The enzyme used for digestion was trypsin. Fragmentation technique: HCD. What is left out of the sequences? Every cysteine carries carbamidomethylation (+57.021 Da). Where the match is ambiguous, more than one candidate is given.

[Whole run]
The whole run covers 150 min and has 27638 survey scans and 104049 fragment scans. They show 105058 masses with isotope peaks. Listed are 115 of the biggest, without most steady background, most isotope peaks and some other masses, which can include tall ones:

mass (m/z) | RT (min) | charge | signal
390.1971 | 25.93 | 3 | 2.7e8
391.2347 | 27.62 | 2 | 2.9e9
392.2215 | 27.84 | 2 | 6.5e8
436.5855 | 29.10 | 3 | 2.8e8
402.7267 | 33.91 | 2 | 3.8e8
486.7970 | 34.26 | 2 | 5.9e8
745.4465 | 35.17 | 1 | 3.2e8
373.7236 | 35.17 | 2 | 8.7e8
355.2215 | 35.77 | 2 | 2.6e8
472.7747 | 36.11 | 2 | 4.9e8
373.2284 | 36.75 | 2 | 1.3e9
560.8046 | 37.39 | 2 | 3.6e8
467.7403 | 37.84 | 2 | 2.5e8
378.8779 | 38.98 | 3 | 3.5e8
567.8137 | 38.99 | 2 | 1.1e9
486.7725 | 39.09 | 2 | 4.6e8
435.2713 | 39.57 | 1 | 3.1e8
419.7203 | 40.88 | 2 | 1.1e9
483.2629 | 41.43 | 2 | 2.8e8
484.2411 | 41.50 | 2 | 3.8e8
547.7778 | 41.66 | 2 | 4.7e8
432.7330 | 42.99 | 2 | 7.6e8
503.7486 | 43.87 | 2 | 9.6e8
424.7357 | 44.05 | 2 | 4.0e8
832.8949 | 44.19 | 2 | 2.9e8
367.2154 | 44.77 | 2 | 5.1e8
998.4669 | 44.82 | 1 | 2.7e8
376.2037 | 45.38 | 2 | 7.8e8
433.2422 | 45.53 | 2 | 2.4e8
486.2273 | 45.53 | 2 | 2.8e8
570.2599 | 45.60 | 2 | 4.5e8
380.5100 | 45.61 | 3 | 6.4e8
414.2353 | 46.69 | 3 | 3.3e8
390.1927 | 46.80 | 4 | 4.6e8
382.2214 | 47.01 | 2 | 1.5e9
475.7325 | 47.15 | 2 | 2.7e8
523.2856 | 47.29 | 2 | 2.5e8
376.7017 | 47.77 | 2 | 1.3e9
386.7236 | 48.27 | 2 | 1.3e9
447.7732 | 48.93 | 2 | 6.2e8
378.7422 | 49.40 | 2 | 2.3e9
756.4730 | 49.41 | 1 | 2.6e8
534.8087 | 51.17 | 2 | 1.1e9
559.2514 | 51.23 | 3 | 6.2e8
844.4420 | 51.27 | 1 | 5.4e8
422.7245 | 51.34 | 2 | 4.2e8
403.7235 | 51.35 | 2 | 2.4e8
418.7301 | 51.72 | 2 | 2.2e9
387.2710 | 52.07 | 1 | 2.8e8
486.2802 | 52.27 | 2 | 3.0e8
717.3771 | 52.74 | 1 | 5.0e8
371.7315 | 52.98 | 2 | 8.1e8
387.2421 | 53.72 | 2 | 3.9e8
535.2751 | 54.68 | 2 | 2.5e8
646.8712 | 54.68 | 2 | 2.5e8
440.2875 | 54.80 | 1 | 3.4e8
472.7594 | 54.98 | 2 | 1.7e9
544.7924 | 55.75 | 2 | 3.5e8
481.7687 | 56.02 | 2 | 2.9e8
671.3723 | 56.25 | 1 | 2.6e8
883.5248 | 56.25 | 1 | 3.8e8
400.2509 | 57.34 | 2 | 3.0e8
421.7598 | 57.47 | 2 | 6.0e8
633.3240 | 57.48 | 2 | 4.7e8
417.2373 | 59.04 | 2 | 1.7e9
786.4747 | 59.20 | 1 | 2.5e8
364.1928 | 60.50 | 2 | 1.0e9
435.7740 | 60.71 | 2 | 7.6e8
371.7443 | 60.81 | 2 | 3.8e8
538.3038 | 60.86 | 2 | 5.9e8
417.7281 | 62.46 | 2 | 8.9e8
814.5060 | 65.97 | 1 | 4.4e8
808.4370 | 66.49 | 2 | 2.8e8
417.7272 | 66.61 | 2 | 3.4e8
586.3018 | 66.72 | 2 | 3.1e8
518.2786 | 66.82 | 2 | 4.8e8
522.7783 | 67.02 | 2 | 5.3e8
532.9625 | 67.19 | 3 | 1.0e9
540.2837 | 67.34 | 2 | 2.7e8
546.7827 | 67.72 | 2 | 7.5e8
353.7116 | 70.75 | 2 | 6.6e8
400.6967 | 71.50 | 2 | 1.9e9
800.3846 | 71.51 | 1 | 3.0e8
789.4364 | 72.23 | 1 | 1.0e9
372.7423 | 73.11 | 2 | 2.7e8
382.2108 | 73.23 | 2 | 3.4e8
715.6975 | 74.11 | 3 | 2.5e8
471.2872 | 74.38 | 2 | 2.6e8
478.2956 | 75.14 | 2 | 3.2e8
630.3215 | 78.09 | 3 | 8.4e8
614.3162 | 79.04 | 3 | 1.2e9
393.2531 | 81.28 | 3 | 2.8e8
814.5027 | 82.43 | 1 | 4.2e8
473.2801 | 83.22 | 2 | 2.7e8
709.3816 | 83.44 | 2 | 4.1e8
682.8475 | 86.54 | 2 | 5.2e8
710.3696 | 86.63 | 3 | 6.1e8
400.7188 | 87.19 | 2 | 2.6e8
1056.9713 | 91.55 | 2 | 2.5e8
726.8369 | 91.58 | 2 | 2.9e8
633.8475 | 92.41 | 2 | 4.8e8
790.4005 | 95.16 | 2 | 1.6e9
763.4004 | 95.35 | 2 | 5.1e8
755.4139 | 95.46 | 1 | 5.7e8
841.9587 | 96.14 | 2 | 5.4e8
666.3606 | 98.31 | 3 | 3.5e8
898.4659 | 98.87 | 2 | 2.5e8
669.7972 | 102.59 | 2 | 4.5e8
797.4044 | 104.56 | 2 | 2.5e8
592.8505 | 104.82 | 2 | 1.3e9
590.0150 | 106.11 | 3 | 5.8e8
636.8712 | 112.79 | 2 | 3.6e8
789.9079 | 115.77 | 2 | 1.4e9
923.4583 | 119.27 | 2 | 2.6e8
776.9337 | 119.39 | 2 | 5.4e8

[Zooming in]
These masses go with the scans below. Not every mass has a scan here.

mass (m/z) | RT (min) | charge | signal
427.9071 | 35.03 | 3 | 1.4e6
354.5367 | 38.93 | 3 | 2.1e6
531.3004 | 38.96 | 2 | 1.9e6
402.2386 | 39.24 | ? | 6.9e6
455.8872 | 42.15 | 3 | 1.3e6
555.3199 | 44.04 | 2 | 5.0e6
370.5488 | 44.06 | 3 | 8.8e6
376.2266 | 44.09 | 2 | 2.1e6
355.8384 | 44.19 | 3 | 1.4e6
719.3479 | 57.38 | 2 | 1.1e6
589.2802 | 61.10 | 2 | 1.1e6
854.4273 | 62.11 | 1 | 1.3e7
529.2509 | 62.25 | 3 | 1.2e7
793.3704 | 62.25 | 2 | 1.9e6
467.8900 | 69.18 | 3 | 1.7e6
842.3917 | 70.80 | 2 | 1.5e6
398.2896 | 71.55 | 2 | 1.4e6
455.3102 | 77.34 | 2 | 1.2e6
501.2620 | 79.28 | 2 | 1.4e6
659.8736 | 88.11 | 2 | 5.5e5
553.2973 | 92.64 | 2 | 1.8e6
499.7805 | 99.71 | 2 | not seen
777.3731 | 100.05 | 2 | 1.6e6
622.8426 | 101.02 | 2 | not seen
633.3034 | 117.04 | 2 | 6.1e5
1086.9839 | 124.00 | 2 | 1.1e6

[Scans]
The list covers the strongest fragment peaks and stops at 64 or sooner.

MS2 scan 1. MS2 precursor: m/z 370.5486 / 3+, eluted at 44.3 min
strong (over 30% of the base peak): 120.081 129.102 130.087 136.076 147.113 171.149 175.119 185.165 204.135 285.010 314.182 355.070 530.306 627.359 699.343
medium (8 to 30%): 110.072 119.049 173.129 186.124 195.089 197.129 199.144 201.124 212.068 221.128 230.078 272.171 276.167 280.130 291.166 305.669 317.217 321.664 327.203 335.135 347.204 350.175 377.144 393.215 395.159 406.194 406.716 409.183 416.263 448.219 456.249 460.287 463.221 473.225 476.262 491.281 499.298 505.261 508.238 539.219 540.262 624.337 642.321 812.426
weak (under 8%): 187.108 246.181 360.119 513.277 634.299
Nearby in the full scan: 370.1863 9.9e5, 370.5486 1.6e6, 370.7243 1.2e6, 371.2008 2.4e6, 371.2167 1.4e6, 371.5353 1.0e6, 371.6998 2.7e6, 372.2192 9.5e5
Possible peptides:
#1 VVVIGHVDSGK | 0.99
Matched peaks: y1 at 147.11, y2 at 204.14, y3 at 291.17, y4 at 406.19, y5 at 505.26, y6 at 642.32, y6++ at 321.66, y7 at 699.34, y7++ at 350.18, y8 at 812.43, y8++ at 406.72, y9++ at 456.25, b2 at 199.14, y1-H2O at 129.10, y1-NH3 at 130.09, y2-H2O at 186.12, y2-NH3 at 187.11, y4-NH3++ at 195.09, a2 at 171.15, int GHVD at 409.18, immonium H at 110.07

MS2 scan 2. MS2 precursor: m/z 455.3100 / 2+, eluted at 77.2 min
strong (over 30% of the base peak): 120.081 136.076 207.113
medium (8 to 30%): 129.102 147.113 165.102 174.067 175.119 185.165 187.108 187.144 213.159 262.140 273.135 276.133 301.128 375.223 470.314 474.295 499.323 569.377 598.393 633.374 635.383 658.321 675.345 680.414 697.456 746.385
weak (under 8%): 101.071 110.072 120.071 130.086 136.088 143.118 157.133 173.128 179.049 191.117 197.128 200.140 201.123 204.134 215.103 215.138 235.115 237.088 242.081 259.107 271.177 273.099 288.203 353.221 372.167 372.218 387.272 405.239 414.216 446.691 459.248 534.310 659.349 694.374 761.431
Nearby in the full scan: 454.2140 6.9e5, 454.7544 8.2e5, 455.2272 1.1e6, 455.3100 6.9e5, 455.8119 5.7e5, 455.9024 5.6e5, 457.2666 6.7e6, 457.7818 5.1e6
Possible peptides:
#1 VLVVPVGVK | 0.98
Matched peaks: y1 at 147.11, y5 at 499.32, y6 at 598.39, y7 at 697.46, b2 at 213.16, y1-H2O at 129.10, y1-NH3 at 130.09, a2 at 185.17

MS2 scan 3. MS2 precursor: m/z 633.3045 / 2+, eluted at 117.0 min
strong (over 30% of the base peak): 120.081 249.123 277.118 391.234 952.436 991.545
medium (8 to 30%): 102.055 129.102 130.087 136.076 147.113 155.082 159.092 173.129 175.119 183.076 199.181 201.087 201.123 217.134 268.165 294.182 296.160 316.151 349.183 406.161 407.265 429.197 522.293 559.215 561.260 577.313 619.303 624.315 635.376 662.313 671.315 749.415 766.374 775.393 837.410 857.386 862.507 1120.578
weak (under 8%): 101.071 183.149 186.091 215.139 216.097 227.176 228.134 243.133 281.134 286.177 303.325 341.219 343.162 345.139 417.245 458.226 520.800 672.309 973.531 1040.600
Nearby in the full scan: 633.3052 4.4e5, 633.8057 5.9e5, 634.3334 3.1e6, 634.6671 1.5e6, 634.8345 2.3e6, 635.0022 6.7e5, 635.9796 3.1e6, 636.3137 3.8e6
Possible peptides:
#1 [Acetyl]-ASIDAFSDLER | 0.99
Matched peaks: y1 at 175.12, y3 at 417.25, y5 at 619.30, y6 at 766.37, y7 at 837.41, y8 at 952.44, b2 at 201.09, b4 at 429.20, b2-H2O at 183.08, b3-H2O at 296.16, a3 at 286.18, int SID at 316.15, immonium E at 102.06, immonium F at 120.08

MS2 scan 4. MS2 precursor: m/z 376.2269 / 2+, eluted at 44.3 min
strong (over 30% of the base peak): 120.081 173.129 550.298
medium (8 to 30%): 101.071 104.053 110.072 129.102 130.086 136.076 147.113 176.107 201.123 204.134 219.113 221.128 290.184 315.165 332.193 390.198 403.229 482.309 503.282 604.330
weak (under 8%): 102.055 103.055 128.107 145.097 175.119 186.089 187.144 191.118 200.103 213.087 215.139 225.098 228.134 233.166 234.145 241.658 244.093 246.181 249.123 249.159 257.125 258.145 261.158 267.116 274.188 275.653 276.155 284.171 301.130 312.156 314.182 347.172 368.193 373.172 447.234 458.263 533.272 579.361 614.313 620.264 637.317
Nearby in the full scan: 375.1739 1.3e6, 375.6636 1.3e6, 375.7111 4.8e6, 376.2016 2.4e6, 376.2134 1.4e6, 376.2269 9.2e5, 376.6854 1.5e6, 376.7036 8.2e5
Possible peptides: unassigned

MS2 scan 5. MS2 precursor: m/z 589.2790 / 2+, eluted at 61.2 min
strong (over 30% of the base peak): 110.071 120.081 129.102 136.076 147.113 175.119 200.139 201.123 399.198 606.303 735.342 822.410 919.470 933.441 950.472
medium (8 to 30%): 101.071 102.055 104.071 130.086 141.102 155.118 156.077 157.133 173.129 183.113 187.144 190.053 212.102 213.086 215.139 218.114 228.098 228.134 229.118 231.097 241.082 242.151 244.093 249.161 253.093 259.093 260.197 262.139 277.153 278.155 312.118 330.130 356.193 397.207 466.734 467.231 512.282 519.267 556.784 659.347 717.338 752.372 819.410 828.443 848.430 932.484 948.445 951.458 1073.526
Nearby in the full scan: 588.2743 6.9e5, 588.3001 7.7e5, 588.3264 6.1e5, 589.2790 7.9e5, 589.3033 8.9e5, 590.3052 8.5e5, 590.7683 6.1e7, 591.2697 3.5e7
Possible peptides:
#1 EEALESMNVR | 0.99
Matched peaks: y1 at 175.12, y4 at 519.27, y5 at 606.30, y6 at 735.34, y7 at 848.43, y8 at 919.47, b2 at 259.09, b3 at 330.13, y6-H2O at 717.34, b2-H2O at 241.08, b3-H2O at 312.12, a1 at 102.06, a2 at 231.10
Likely interfering peptide: NLQYFIHDK, 2+, precursor 589.30. Ions: y1 at 147.11, b2 at 228.13, y2 at 262.14, b3 at 356.19, y3 at 399.20, y4 at 512.28, y5 at 659.35, y6 at 822.41, y7 at 950.47

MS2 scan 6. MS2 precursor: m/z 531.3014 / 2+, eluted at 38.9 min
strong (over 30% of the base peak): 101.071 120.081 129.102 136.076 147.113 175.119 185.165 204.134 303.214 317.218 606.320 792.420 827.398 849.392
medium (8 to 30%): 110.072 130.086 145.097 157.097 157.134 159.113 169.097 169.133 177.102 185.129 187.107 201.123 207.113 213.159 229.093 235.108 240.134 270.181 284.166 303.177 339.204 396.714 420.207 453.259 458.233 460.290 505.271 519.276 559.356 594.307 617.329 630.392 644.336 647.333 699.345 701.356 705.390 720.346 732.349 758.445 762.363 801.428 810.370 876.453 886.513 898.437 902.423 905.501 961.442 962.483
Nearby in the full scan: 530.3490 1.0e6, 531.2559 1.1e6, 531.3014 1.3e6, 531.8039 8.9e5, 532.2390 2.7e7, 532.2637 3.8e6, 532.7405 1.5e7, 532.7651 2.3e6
Possible peptides:
#1 VIGSVRSESK | 0.98
Matched peaks: y1 at 147.11, y5 at 606.32, y6 at 705.39, y7 at 792.42, y7++ at 396.71, b2 at 213.16, b3 at 270.18, y1-H2O at 129.10, y1-NH3 at 130.09, b4-H2O at 339.20, a2 at 185.17

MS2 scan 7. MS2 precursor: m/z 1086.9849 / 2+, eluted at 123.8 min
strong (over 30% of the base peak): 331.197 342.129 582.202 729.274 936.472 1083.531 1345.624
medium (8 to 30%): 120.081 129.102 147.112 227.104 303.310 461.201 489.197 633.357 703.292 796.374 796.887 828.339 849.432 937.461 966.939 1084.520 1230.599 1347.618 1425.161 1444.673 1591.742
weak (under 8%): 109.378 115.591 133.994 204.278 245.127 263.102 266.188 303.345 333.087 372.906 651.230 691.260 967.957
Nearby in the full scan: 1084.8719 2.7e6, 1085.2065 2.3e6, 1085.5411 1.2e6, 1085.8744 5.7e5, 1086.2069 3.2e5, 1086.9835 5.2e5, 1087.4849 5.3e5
Possible peptides:
#1 [Gln->pyro-Glu]-QEPEDFVDFFSSESSKPSK | 0.99
Matched peaks: y1 at 147.11, y3 at 331.20, y6 at 633.36, y8 at 849.43, y9 at 936.47, y10 at 1083.53, y11 at 1230.60, y12 at 1345.62, y13 at 1444.67, y14 at 1591.74, y14++ at 796.37, y17++ at 966.94, b5 at 582.20, b6 at 729.27, b7 at 828.34, y1-H2O at 129.10, int EP at 227.10, int DF at 263.10, int PED at 342.13, int PEDF at 489.20, int PEDFVD at 703.29, immonium F at 120.08

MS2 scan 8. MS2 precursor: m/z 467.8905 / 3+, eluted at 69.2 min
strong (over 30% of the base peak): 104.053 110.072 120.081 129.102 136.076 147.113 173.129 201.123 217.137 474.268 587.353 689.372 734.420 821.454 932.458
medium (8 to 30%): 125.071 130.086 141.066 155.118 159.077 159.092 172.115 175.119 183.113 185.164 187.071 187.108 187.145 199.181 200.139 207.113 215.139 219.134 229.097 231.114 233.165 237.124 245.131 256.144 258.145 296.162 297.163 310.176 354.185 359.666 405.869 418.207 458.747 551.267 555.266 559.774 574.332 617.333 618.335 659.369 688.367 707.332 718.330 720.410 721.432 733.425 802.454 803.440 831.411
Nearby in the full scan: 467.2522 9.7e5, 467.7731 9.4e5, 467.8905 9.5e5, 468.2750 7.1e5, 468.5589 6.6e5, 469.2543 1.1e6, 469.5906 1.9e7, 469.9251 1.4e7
Possible peptides:
#1 ADPWTLYHENR | 0.99
Matched peaks: y1 at 175.12, y3 at 418.21, y4 at 555.27, y5 at 718.33, y5++ at 359.67, y6 at 831.41, y7 at 932.46, y8++ at 559.77, y9+++ at 405.87, b2 at 187.07, y8-NH3++ at 551.27, a2 at 159.08, immonium H at 110.07, immonium Y at 136.08, immonium W at 159.09
Likely interfering peptide: LSFINNVK, 2+, precursor 467.77. Ions: y1 at 147.11, b2 at 201.12, y4 at 474.27, y5 at 587.35, y6 at 734.42, y7 at 821.45

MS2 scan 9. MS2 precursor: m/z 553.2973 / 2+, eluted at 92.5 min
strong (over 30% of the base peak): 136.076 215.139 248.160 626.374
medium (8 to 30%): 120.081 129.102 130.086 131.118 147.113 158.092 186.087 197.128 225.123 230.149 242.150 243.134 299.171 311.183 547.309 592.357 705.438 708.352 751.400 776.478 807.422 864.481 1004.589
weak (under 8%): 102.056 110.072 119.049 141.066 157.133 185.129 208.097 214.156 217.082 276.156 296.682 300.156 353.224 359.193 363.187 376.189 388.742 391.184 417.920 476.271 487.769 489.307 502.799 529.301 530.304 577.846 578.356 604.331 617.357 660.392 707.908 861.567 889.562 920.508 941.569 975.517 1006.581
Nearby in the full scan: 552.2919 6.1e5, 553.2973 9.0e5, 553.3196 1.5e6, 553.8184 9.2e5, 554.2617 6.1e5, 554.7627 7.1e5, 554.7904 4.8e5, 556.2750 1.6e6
Possible peptides:
#1 NALVGLFDEK | 0.99
Matched peaks: y1 at 147.11, y2 at 276.16, y3 at 391.18, y6 at 708.35, y7 at 807.42, y8 at 920.51, b2 at 186.09, b3 at 299.17, y1-H2O at 129.10, y1-NH3 at 130.09, y9-NH3++ at 487.77, a2 at 158.09, immonium E at 102.06, immonium F at 120.08

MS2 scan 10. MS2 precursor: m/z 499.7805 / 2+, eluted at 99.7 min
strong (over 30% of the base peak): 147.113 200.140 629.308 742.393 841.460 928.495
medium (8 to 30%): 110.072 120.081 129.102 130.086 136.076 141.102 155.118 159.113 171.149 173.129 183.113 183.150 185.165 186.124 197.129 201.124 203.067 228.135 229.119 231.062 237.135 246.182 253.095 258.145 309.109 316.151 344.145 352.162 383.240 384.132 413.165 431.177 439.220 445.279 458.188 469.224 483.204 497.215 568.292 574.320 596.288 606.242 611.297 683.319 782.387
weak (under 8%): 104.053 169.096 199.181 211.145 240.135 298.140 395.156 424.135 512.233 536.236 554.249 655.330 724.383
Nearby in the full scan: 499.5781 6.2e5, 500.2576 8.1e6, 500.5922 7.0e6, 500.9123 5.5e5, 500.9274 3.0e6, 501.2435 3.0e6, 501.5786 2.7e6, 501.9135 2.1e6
Possible peptides:
#1 [Gln->pyro-Glu]-QISLEGLQK | 0.90
Matched peaks: y1 at 147.11, y4 at 445.28, y5 at 574.32, b6 at 611.30, b7 at 724.38, y1-H2O at 129.10, y1-NH3 at 130.09, y2-NH3 at 258.15, a2 at 197.13

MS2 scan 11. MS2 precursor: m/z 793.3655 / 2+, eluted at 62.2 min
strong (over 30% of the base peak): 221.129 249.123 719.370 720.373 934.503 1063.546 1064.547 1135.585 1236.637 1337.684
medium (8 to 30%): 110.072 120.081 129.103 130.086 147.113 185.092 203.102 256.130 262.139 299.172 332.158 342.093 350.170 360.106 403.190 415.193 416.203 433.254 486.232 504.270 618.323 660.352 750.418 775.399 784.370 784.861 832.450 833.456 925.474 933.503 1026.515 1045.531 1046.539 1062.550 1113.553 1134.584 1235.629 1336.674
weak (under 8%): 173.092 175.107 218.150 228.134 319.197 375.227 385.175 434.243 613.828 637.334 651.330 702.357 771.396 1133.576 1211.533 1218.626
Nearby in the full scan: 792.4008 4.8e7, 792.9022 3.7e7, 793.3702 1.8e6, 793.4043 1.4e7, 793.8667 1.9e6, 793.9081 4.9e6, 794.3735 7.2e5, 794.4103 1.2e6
Possible peptides:
#1 EDDLSTHQGLDLDK | 0.90
Matched peaks: y1 at 147.11, y2 at 262.14, y3 at 375.23, y6 at 660.35, y8 at 925.47, y9 at 1026.52, y10 at 1113.55, y11++ at 613.83, b3 at 360.11, b11 at 1211.53, y1-H2O at 129.10, y1-NH3 at 130.09, y7-NH3 at 771.40, b3-H2O at 342.09, precursor-H2O++ at 784.37, precursor-NH3++ at 784.86, immonium H at 110.07

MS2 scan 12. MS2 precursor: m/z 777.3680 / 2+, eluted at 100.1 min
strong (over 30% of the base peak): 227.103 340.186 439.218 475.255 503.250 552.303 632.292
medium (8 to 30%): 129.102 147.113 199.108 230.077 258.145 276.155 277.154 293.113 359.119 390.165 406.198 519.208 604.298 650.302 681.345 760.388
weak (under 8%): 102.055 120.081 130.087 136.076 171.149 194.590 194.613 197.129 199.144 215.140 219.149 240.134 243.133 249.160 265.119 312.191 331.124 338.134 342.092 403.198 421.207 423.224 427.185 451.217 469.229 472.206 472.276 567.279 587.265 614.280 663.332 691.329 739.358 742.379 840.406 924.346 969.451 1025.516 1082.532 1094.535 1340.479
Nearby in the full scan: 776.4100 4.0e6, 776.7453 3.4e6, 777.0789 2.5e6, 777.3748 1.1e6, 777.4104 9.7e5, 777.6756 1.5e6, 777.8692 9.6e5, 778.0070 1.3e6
Possible peptides:
#1 DNELLETTASFADK | 0.90
Matched peaks: y1 at 147.11, y5 at 567.28, y7 at 739.36, y8 at 840.41, y9 at 969.45, y10 at 1082.53, b2 at 230.08, b3 at 359.12, b4 at 472.21, y1-H2O at 129.10, y1-NH3 at 130.09, b3-NH3 at 342.09, a3 at 331.12, immonium E at 102.06, immonium F at 120.08

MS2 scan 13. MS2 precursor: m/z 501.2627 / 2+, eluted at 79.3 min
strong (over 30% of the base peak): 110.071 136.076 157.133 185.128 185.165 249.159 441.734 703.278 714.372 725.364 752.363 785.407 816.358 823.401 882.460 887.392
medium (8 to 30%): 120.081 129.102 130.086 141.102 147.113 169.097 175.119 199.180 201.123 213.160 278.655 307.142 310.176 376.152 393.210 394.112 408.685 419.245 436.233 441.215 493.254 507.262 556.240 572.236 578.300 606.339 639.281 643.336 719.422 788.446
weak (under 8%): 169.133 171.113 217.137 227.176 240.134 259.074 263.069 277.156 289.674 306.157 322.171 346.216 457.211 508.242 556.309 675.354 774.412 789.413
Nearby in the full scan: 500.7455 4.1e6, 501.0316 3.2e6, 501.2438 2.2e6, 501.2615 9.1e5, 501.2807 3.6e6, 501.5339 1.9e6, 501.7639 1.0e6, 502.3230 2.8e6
Possible peptides:
#1 LYFASLCK | 0.80
Matched peaks: y1 at 147.11, y2 at 307.14, y4 at 507.26, y5 at 578.30, y6 at 725.36, b2 at 277.16, y1-H2O at 129.10, y1-NH3 at 130.09, a2 at 249.16, immonium F at 120.08, immonium Y at 136.08

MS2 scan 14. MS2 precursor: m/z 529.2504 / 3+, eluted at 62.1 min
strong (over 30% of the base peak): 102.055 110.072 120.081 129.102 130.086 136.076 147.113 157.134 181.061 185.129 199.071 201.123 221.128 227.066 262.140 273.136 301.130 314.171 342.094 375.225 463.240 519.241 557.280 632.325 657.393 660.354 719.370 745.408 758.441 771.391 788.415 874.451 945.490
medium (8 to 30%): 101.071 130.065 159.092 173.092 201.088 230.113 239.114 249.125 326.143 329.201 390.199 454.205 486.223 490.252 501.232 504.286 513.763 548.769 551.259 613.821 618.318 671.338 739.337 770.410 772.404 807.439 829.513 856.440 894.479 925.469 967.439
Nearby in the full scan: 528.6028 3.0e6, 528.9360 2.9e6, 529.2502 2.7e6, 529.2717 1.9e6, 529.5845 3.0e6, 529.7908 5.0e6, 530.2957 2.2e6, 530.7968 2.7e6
Same neutral mass as scan 11, in a different charge state and at about the same time. Recurring here: that scan's y1, y2, y3, y6, y8 and y11++.
Possible peptides:
#1 EDDLSTHQGLDLDK | 0.99
Matched peaks: y1 at 147.11, y2 at 262.14, y3 at 375.23, y4 at 490.25, y6 at 660.35, y7 at 788.42, y8 at 925.47, y8++ at 463.24, y9++ at 513.76, y10++ at 557.28, y11++ at 613.82, y12++ at 671.34, y1-H2O at 129.10, y1-NH3 at 130.09, y7-H2O at 770.41, y7-NH3 at 771.39, y10-NH3++ at 548.77, b2-H2O at 227.07, b3-H2O at 342.09, a1 at 102.06, int STH at 326.14, int STHQ at 454.21, immonium Q at 101.07, immonium H at 110.07
Likely interfering peptide: LAELIEQDK, 2+, precursor 529.79. Ions: b2 at 185.13, b3 at 314.17, y3 at 390.20, y4 at 519.24, y5 at 632.33, y6 at 745.41, y7 at 874.45, y8 at 945.49

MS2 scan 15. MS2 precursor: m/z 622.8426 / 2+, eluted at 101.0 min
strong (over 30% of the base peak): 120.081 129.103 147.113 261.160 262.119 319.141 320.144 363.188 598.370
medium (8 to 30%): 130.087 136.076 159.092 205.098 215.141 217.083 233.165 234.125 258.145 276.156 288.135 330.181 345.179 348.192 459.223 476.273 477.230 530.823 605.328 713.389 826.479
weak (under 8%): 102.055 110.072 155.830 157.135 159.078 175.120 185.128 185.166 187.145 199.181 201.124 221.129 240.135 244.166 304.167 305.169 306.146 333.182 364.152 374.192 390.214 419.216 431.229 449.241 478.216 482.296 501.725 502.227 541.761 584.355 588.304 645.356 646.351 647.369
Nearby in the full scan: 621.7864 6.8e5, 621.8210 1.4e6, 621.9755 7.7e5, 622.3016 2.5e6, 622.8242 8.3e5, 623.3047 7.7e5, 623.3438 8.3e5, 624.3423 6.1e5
Possible peptides: no confident match

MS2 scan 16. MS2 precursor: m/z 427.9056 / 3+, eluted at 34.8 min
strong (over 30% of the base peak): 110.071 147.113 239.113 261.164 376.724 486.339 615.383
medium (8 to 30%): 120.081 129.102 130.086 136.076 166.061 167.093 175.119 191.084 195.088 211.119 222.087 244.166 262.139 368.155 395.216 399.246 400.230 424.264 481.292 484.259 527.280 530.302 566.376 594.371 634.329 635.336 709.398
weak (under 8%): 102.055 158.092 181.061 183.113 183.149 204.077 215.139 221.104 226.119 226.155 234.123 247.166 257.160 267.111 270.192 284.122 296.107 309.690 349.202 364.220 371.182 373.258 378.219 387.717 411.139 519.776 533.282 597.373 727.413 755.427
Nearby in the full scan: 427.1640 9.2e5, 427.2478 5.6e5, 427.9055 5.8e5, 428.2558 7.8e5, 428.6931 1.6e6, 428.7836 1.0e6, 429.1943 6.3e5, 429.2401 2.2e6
Possible peptides:
#1 GRPIPPHPDAPK | 0.99
Matched peaks: y1 at 147.11, y2 at 244.17, y5 at 527.28, b4 at 424.26, b5++ at 261.16, b6++ at 309.69, b7 at 755.43, b7++ at 378.22, b9++ at 484.26, b10++ at 519.78, y1-H2O at 129.10, y1-NH3 at 130.09, y2-H2O at 226.16, int PDA at 284.12, immonium H at 110.07

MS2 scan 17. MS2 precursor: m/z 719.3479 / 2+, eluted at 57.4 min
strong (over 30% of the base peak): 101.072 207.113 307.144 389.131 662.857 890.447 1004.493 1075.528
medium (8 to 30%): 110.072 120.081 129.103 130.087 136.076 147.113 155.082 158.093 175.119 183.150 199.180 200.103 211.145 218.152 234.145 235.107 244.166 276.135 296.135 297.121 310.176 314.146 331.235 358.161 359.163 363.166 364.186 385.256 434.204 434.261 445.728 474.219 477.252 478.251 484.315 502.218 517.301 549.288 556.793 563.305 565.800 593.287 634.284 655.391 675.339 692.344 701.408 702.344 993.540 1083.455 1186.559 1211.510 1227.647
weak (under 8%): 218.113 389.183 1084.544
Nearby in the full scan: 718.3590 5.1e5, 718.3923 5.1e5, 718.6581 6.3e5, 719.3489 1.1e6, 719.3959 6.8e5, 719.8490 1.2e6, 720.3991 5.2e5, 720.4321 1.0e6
Possible peptides:
#1 SFQANPTEESISK | 0.99
Matched peaks: y1 at 147.11, y2 at 234.15, y4 at 434.26, y5 at 563.31, y6 at 692.34, y8 at 890.45, y8++ at 445.73, y9 at 1004.49, y10 at 1075.53, b2 at 235.11, b3 at 363.17, b4 at 434.20, y1-H2O at 129.10, y1-NH3 at 130.09, y11-H2O++ at 593.29, a2 at 207.11, int QAN at 314.15, immonium Q at 101.07, immonium F at 120.08

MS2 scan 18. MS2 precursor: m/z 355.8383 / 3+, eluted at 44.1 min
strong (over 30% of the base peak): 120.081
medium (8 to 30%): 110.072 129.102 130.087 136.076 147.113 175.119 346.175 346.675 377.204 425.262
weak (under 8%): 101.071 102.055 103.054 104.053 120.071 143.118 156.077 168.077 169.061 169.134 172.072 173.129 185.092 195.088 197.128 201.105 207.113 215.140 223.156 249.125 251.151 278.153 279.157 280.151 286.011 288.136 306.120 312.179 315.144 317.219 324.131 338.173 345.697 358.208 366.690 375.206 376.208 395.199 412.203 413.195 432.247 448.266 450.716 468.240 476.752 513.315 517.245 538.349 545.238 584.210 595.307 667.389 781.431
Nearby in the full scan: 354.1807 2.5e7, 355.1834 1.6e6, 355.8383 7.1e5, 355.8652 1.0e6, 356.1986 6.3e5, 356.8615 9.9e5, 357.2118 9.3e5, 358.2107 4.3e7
Possible peptides:
#1 FEGHYDGLK | 0.99
Matched peaks: y1 at 147.11, y3 at 317.22, y4 at 432.25, y5 at 595.31, y6++ at 366.69, y7++ at 395.20, y1-H2O at 129.10, y1-NH3 at 130.09, y8-H2O++ at 450.72, a2 at 249.13, int GH at 195.09, int EGH-H2O at 306.12, int EGH at 324.13, immonium E at 102.06, immonium H at 110.07, immonium F at 120.08, immonium Y at 136.08

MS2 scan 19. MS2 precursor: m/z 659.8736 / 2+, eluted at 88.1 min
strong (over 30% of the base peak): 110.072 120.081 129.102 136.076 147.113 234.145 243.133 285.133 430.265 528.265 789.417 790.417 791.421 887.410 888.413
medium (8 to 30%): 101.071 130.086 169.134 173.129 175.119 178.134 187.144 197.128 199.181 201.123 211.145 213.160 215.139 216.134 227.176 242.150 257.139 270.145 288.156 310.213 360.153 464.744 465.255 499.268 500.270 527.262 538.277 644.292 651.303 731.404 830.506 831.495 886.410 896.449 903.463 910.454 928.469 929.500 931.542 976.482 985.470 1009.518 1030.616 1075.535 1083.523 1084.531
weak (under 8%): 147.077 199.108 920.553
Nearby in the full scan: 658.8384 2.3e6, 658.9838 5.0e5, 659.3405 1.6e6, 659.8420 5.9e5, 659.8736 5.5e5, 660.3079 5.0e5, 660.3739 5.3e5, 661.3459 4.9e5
Possible peptides:
#1 ILYPTGVASELR | 0.50
#2 VPLLSSYANNLK | 0.10
Matched peaks (top candidate): y1 at 175.12, y7 at 731.40, y9 at 929.50, y9++ at 465.26, b2 at 227.18, y10-NH3 at 1075.54, y10-NH3++ at 538.28, a2 at 199.18, immonium Y at 136.08

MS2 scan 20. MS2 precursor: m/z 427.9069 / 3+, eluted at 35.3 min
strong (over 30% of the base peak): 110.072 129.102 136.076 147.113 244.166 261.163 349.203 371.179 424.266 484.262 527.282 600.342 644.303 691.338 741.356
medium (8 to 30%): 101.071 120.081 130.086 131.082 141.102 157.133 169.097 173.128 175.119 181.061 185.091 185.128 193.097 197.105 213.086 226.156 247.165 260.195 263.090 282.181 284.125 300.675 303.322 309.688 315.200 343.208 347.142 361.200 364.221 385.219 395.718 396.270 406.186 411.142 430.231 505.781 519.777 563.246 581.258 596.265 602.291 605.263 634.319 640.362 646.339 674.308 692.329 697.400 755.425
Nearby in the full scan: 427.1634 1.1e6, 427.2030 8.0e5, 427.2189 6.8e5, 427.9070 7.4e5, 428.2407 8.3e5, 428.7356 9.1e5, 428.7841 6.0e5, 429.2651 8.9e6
Same precursor as scan 16. Shared peaks include that scan's b5++, b6++, b7, b9++, b10++, y1, y2 and y5.
Possible peptides:
#1 GRPIPPHPDAPK | 0.99
Matched peaks: y1 at 147.11, y2 at 244.17, y3 at 315.20, y4 at 430.23, y5 at 527.28, b4 at 424.27, b5++ at 261.16, b6++ at 309.69, b7 at 755.43, b9++ at 484.26, b10++ at 519.78, y1-H2O at 129.10, y1-NH3 at 130.09, y2-H2O at 226.16, y6-H2O at 646.34, b2-NH3 at 197.11, a4 at 396.27, int PDA at 284.13, immonium H at 110.07

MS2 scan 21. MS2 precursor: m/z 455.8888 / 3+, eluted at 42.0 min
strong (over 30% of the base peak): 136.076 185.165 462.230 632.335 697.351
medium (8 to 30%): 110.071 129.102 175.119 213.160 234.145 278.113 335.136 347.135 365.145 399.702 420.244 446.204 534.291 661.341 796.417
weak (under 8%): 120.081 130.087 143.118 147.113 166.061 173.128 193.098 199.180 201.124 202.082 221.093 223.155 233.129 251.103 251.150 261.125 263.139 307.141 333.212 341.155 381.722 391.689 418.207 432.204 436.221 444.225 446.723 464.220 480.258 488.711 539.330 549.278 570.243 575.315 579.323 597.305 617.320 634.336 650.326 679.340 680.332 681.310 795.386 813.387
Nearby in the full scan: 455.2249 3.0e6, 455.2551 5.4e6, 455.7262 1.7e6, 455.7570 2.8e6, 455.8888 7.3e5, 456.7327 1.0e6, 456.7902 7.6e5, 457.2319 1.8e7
Possible peptides:
#1 IIYDEDGKPCR | 0.95
Matched peaks: y1 at 175.12, y3 at 432.20, y5 at 617.32, y8++ at 488.71, y9++ at 570.24, a2 at 199.18, immonium Y at 136.08
Likely interfering peptide: LVYNSVSK, 2+, precursor 455.26. Ions: y1 at 147.11, b2 at 213.16, y2 at 234.15, y3 at 333.21, y4 at 420.24, y5 at 534.29, y6 at 697.35, y7 at 796.42

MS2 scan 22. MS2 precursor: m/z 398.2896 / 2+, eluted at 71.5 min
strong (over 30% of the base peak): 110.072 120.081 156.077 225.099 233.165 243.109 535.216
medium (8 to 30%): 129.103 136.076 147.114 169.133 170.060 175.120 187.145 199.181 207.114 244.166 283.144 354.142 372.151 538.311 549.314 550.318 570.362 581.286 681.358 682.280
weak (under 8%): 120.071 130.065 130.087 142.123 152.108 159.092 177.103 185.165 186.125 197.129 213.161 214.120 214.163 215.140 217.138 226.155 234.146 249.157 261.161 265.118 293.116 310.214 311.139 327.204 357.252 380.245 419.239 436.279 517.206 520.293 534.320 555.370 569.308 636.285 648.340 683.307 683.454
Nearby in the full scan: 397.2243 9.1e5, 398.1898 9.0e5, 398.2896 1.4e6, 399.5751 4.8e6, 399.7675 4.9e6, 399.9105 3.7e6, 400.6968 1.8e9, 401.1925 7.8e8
Possible peptides:
#1 VILLIPK | 0.25
Matched peaks: y1 at 147.11, y2 at 244.17, y3 at 357.25, b2 at 213.16, y1-H2O at 129.10, y1-NH3 at 130.09, y2-H2O at 226.16, a2 at 185.17

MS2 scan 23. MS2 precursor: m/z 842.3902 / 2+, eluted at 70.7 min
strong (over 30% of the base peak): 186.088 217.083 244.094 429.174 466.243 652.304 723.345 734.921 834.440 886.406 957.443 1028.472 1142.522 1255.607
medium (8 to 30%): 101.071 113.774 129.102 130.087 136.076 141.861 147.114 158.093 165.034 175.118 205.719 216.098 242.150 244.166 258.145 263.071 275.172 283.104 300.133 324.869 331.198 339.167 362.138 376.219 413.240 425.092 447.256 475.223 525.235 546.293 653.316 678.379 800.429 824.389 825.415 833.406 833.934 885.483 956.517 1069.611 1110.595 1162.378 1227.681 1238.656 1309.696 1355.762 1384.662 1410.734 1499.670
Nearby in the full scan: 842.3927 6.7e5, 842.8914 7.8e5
Possible peptides:
#1 NANELNAAYAADGYAR | 0.99
Matched peaks: y1 at 175.12, y4 at 466.24, y6 at 652.30, y7 at 723.35, y8 at 886.41, y9 at 957.44, y10 at 1028.47, y11 at 1142.52, y12 at 1255.61, y13 at 1384.66, b2 at 186.09, b3 at 300.13, b4 at 429.17, b3-NH3 at 283.10, b5-NH3 at 525.24, a2 at 158.09, int NE-CO at 216.10, int NE at 244.09, immonium Y at 136.08

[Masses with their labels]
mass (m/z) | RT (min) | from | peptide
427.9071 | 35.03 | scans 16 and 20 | GRPIPPHPDAPK
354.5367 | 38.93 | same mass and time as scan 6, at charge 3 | VIGSVRSESK
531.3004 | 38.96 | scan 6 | VIGSVRSESK
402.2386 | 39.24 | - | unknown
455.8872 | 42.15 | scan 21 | IIYDEDGKPCR
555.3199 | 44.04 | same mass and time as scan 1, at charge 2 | VVVIGHVDSGK
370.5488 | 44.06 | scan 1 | VVVIGHVDSGK
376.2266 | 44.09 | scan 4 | unknown
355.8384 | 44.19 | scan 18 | FEGHYDGLK
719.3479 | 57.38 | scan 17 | SFQANPTEESISK
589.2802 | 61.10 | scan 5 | EEALESMNVR
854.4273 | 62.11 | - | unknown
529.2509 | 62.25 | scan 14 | EDDLSTHQGLDLDK
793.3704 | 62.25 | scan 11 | EDDLSTHQGLDLDK
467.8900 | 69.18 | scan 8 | ADPWTLYHENR
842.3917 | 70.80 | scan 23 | NANELNAAYAADGYAR
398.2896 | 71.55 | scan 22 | VILLIPK (only a guess)
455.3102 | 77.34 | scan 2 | VLVVPVGVK
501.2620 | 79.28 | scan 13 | LYFASLCK (uncertain)
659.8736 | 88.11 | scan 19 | ILYPTGVASELR (only a guess)
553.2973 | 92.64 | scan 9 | NALVGLFDEK
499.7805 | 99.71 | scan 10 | [Gln->pyro-Glu]-QISLEGLQK
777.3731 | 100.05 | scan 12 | DNELLETTASFADK
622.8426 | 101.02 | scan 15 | unknown
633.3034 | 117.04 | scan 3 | [Acetyl]-ASIDAFSDLER
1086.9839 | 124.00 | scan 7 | [Gln->pyro-Glu]-QEPEDFVDFFSSESSKPSK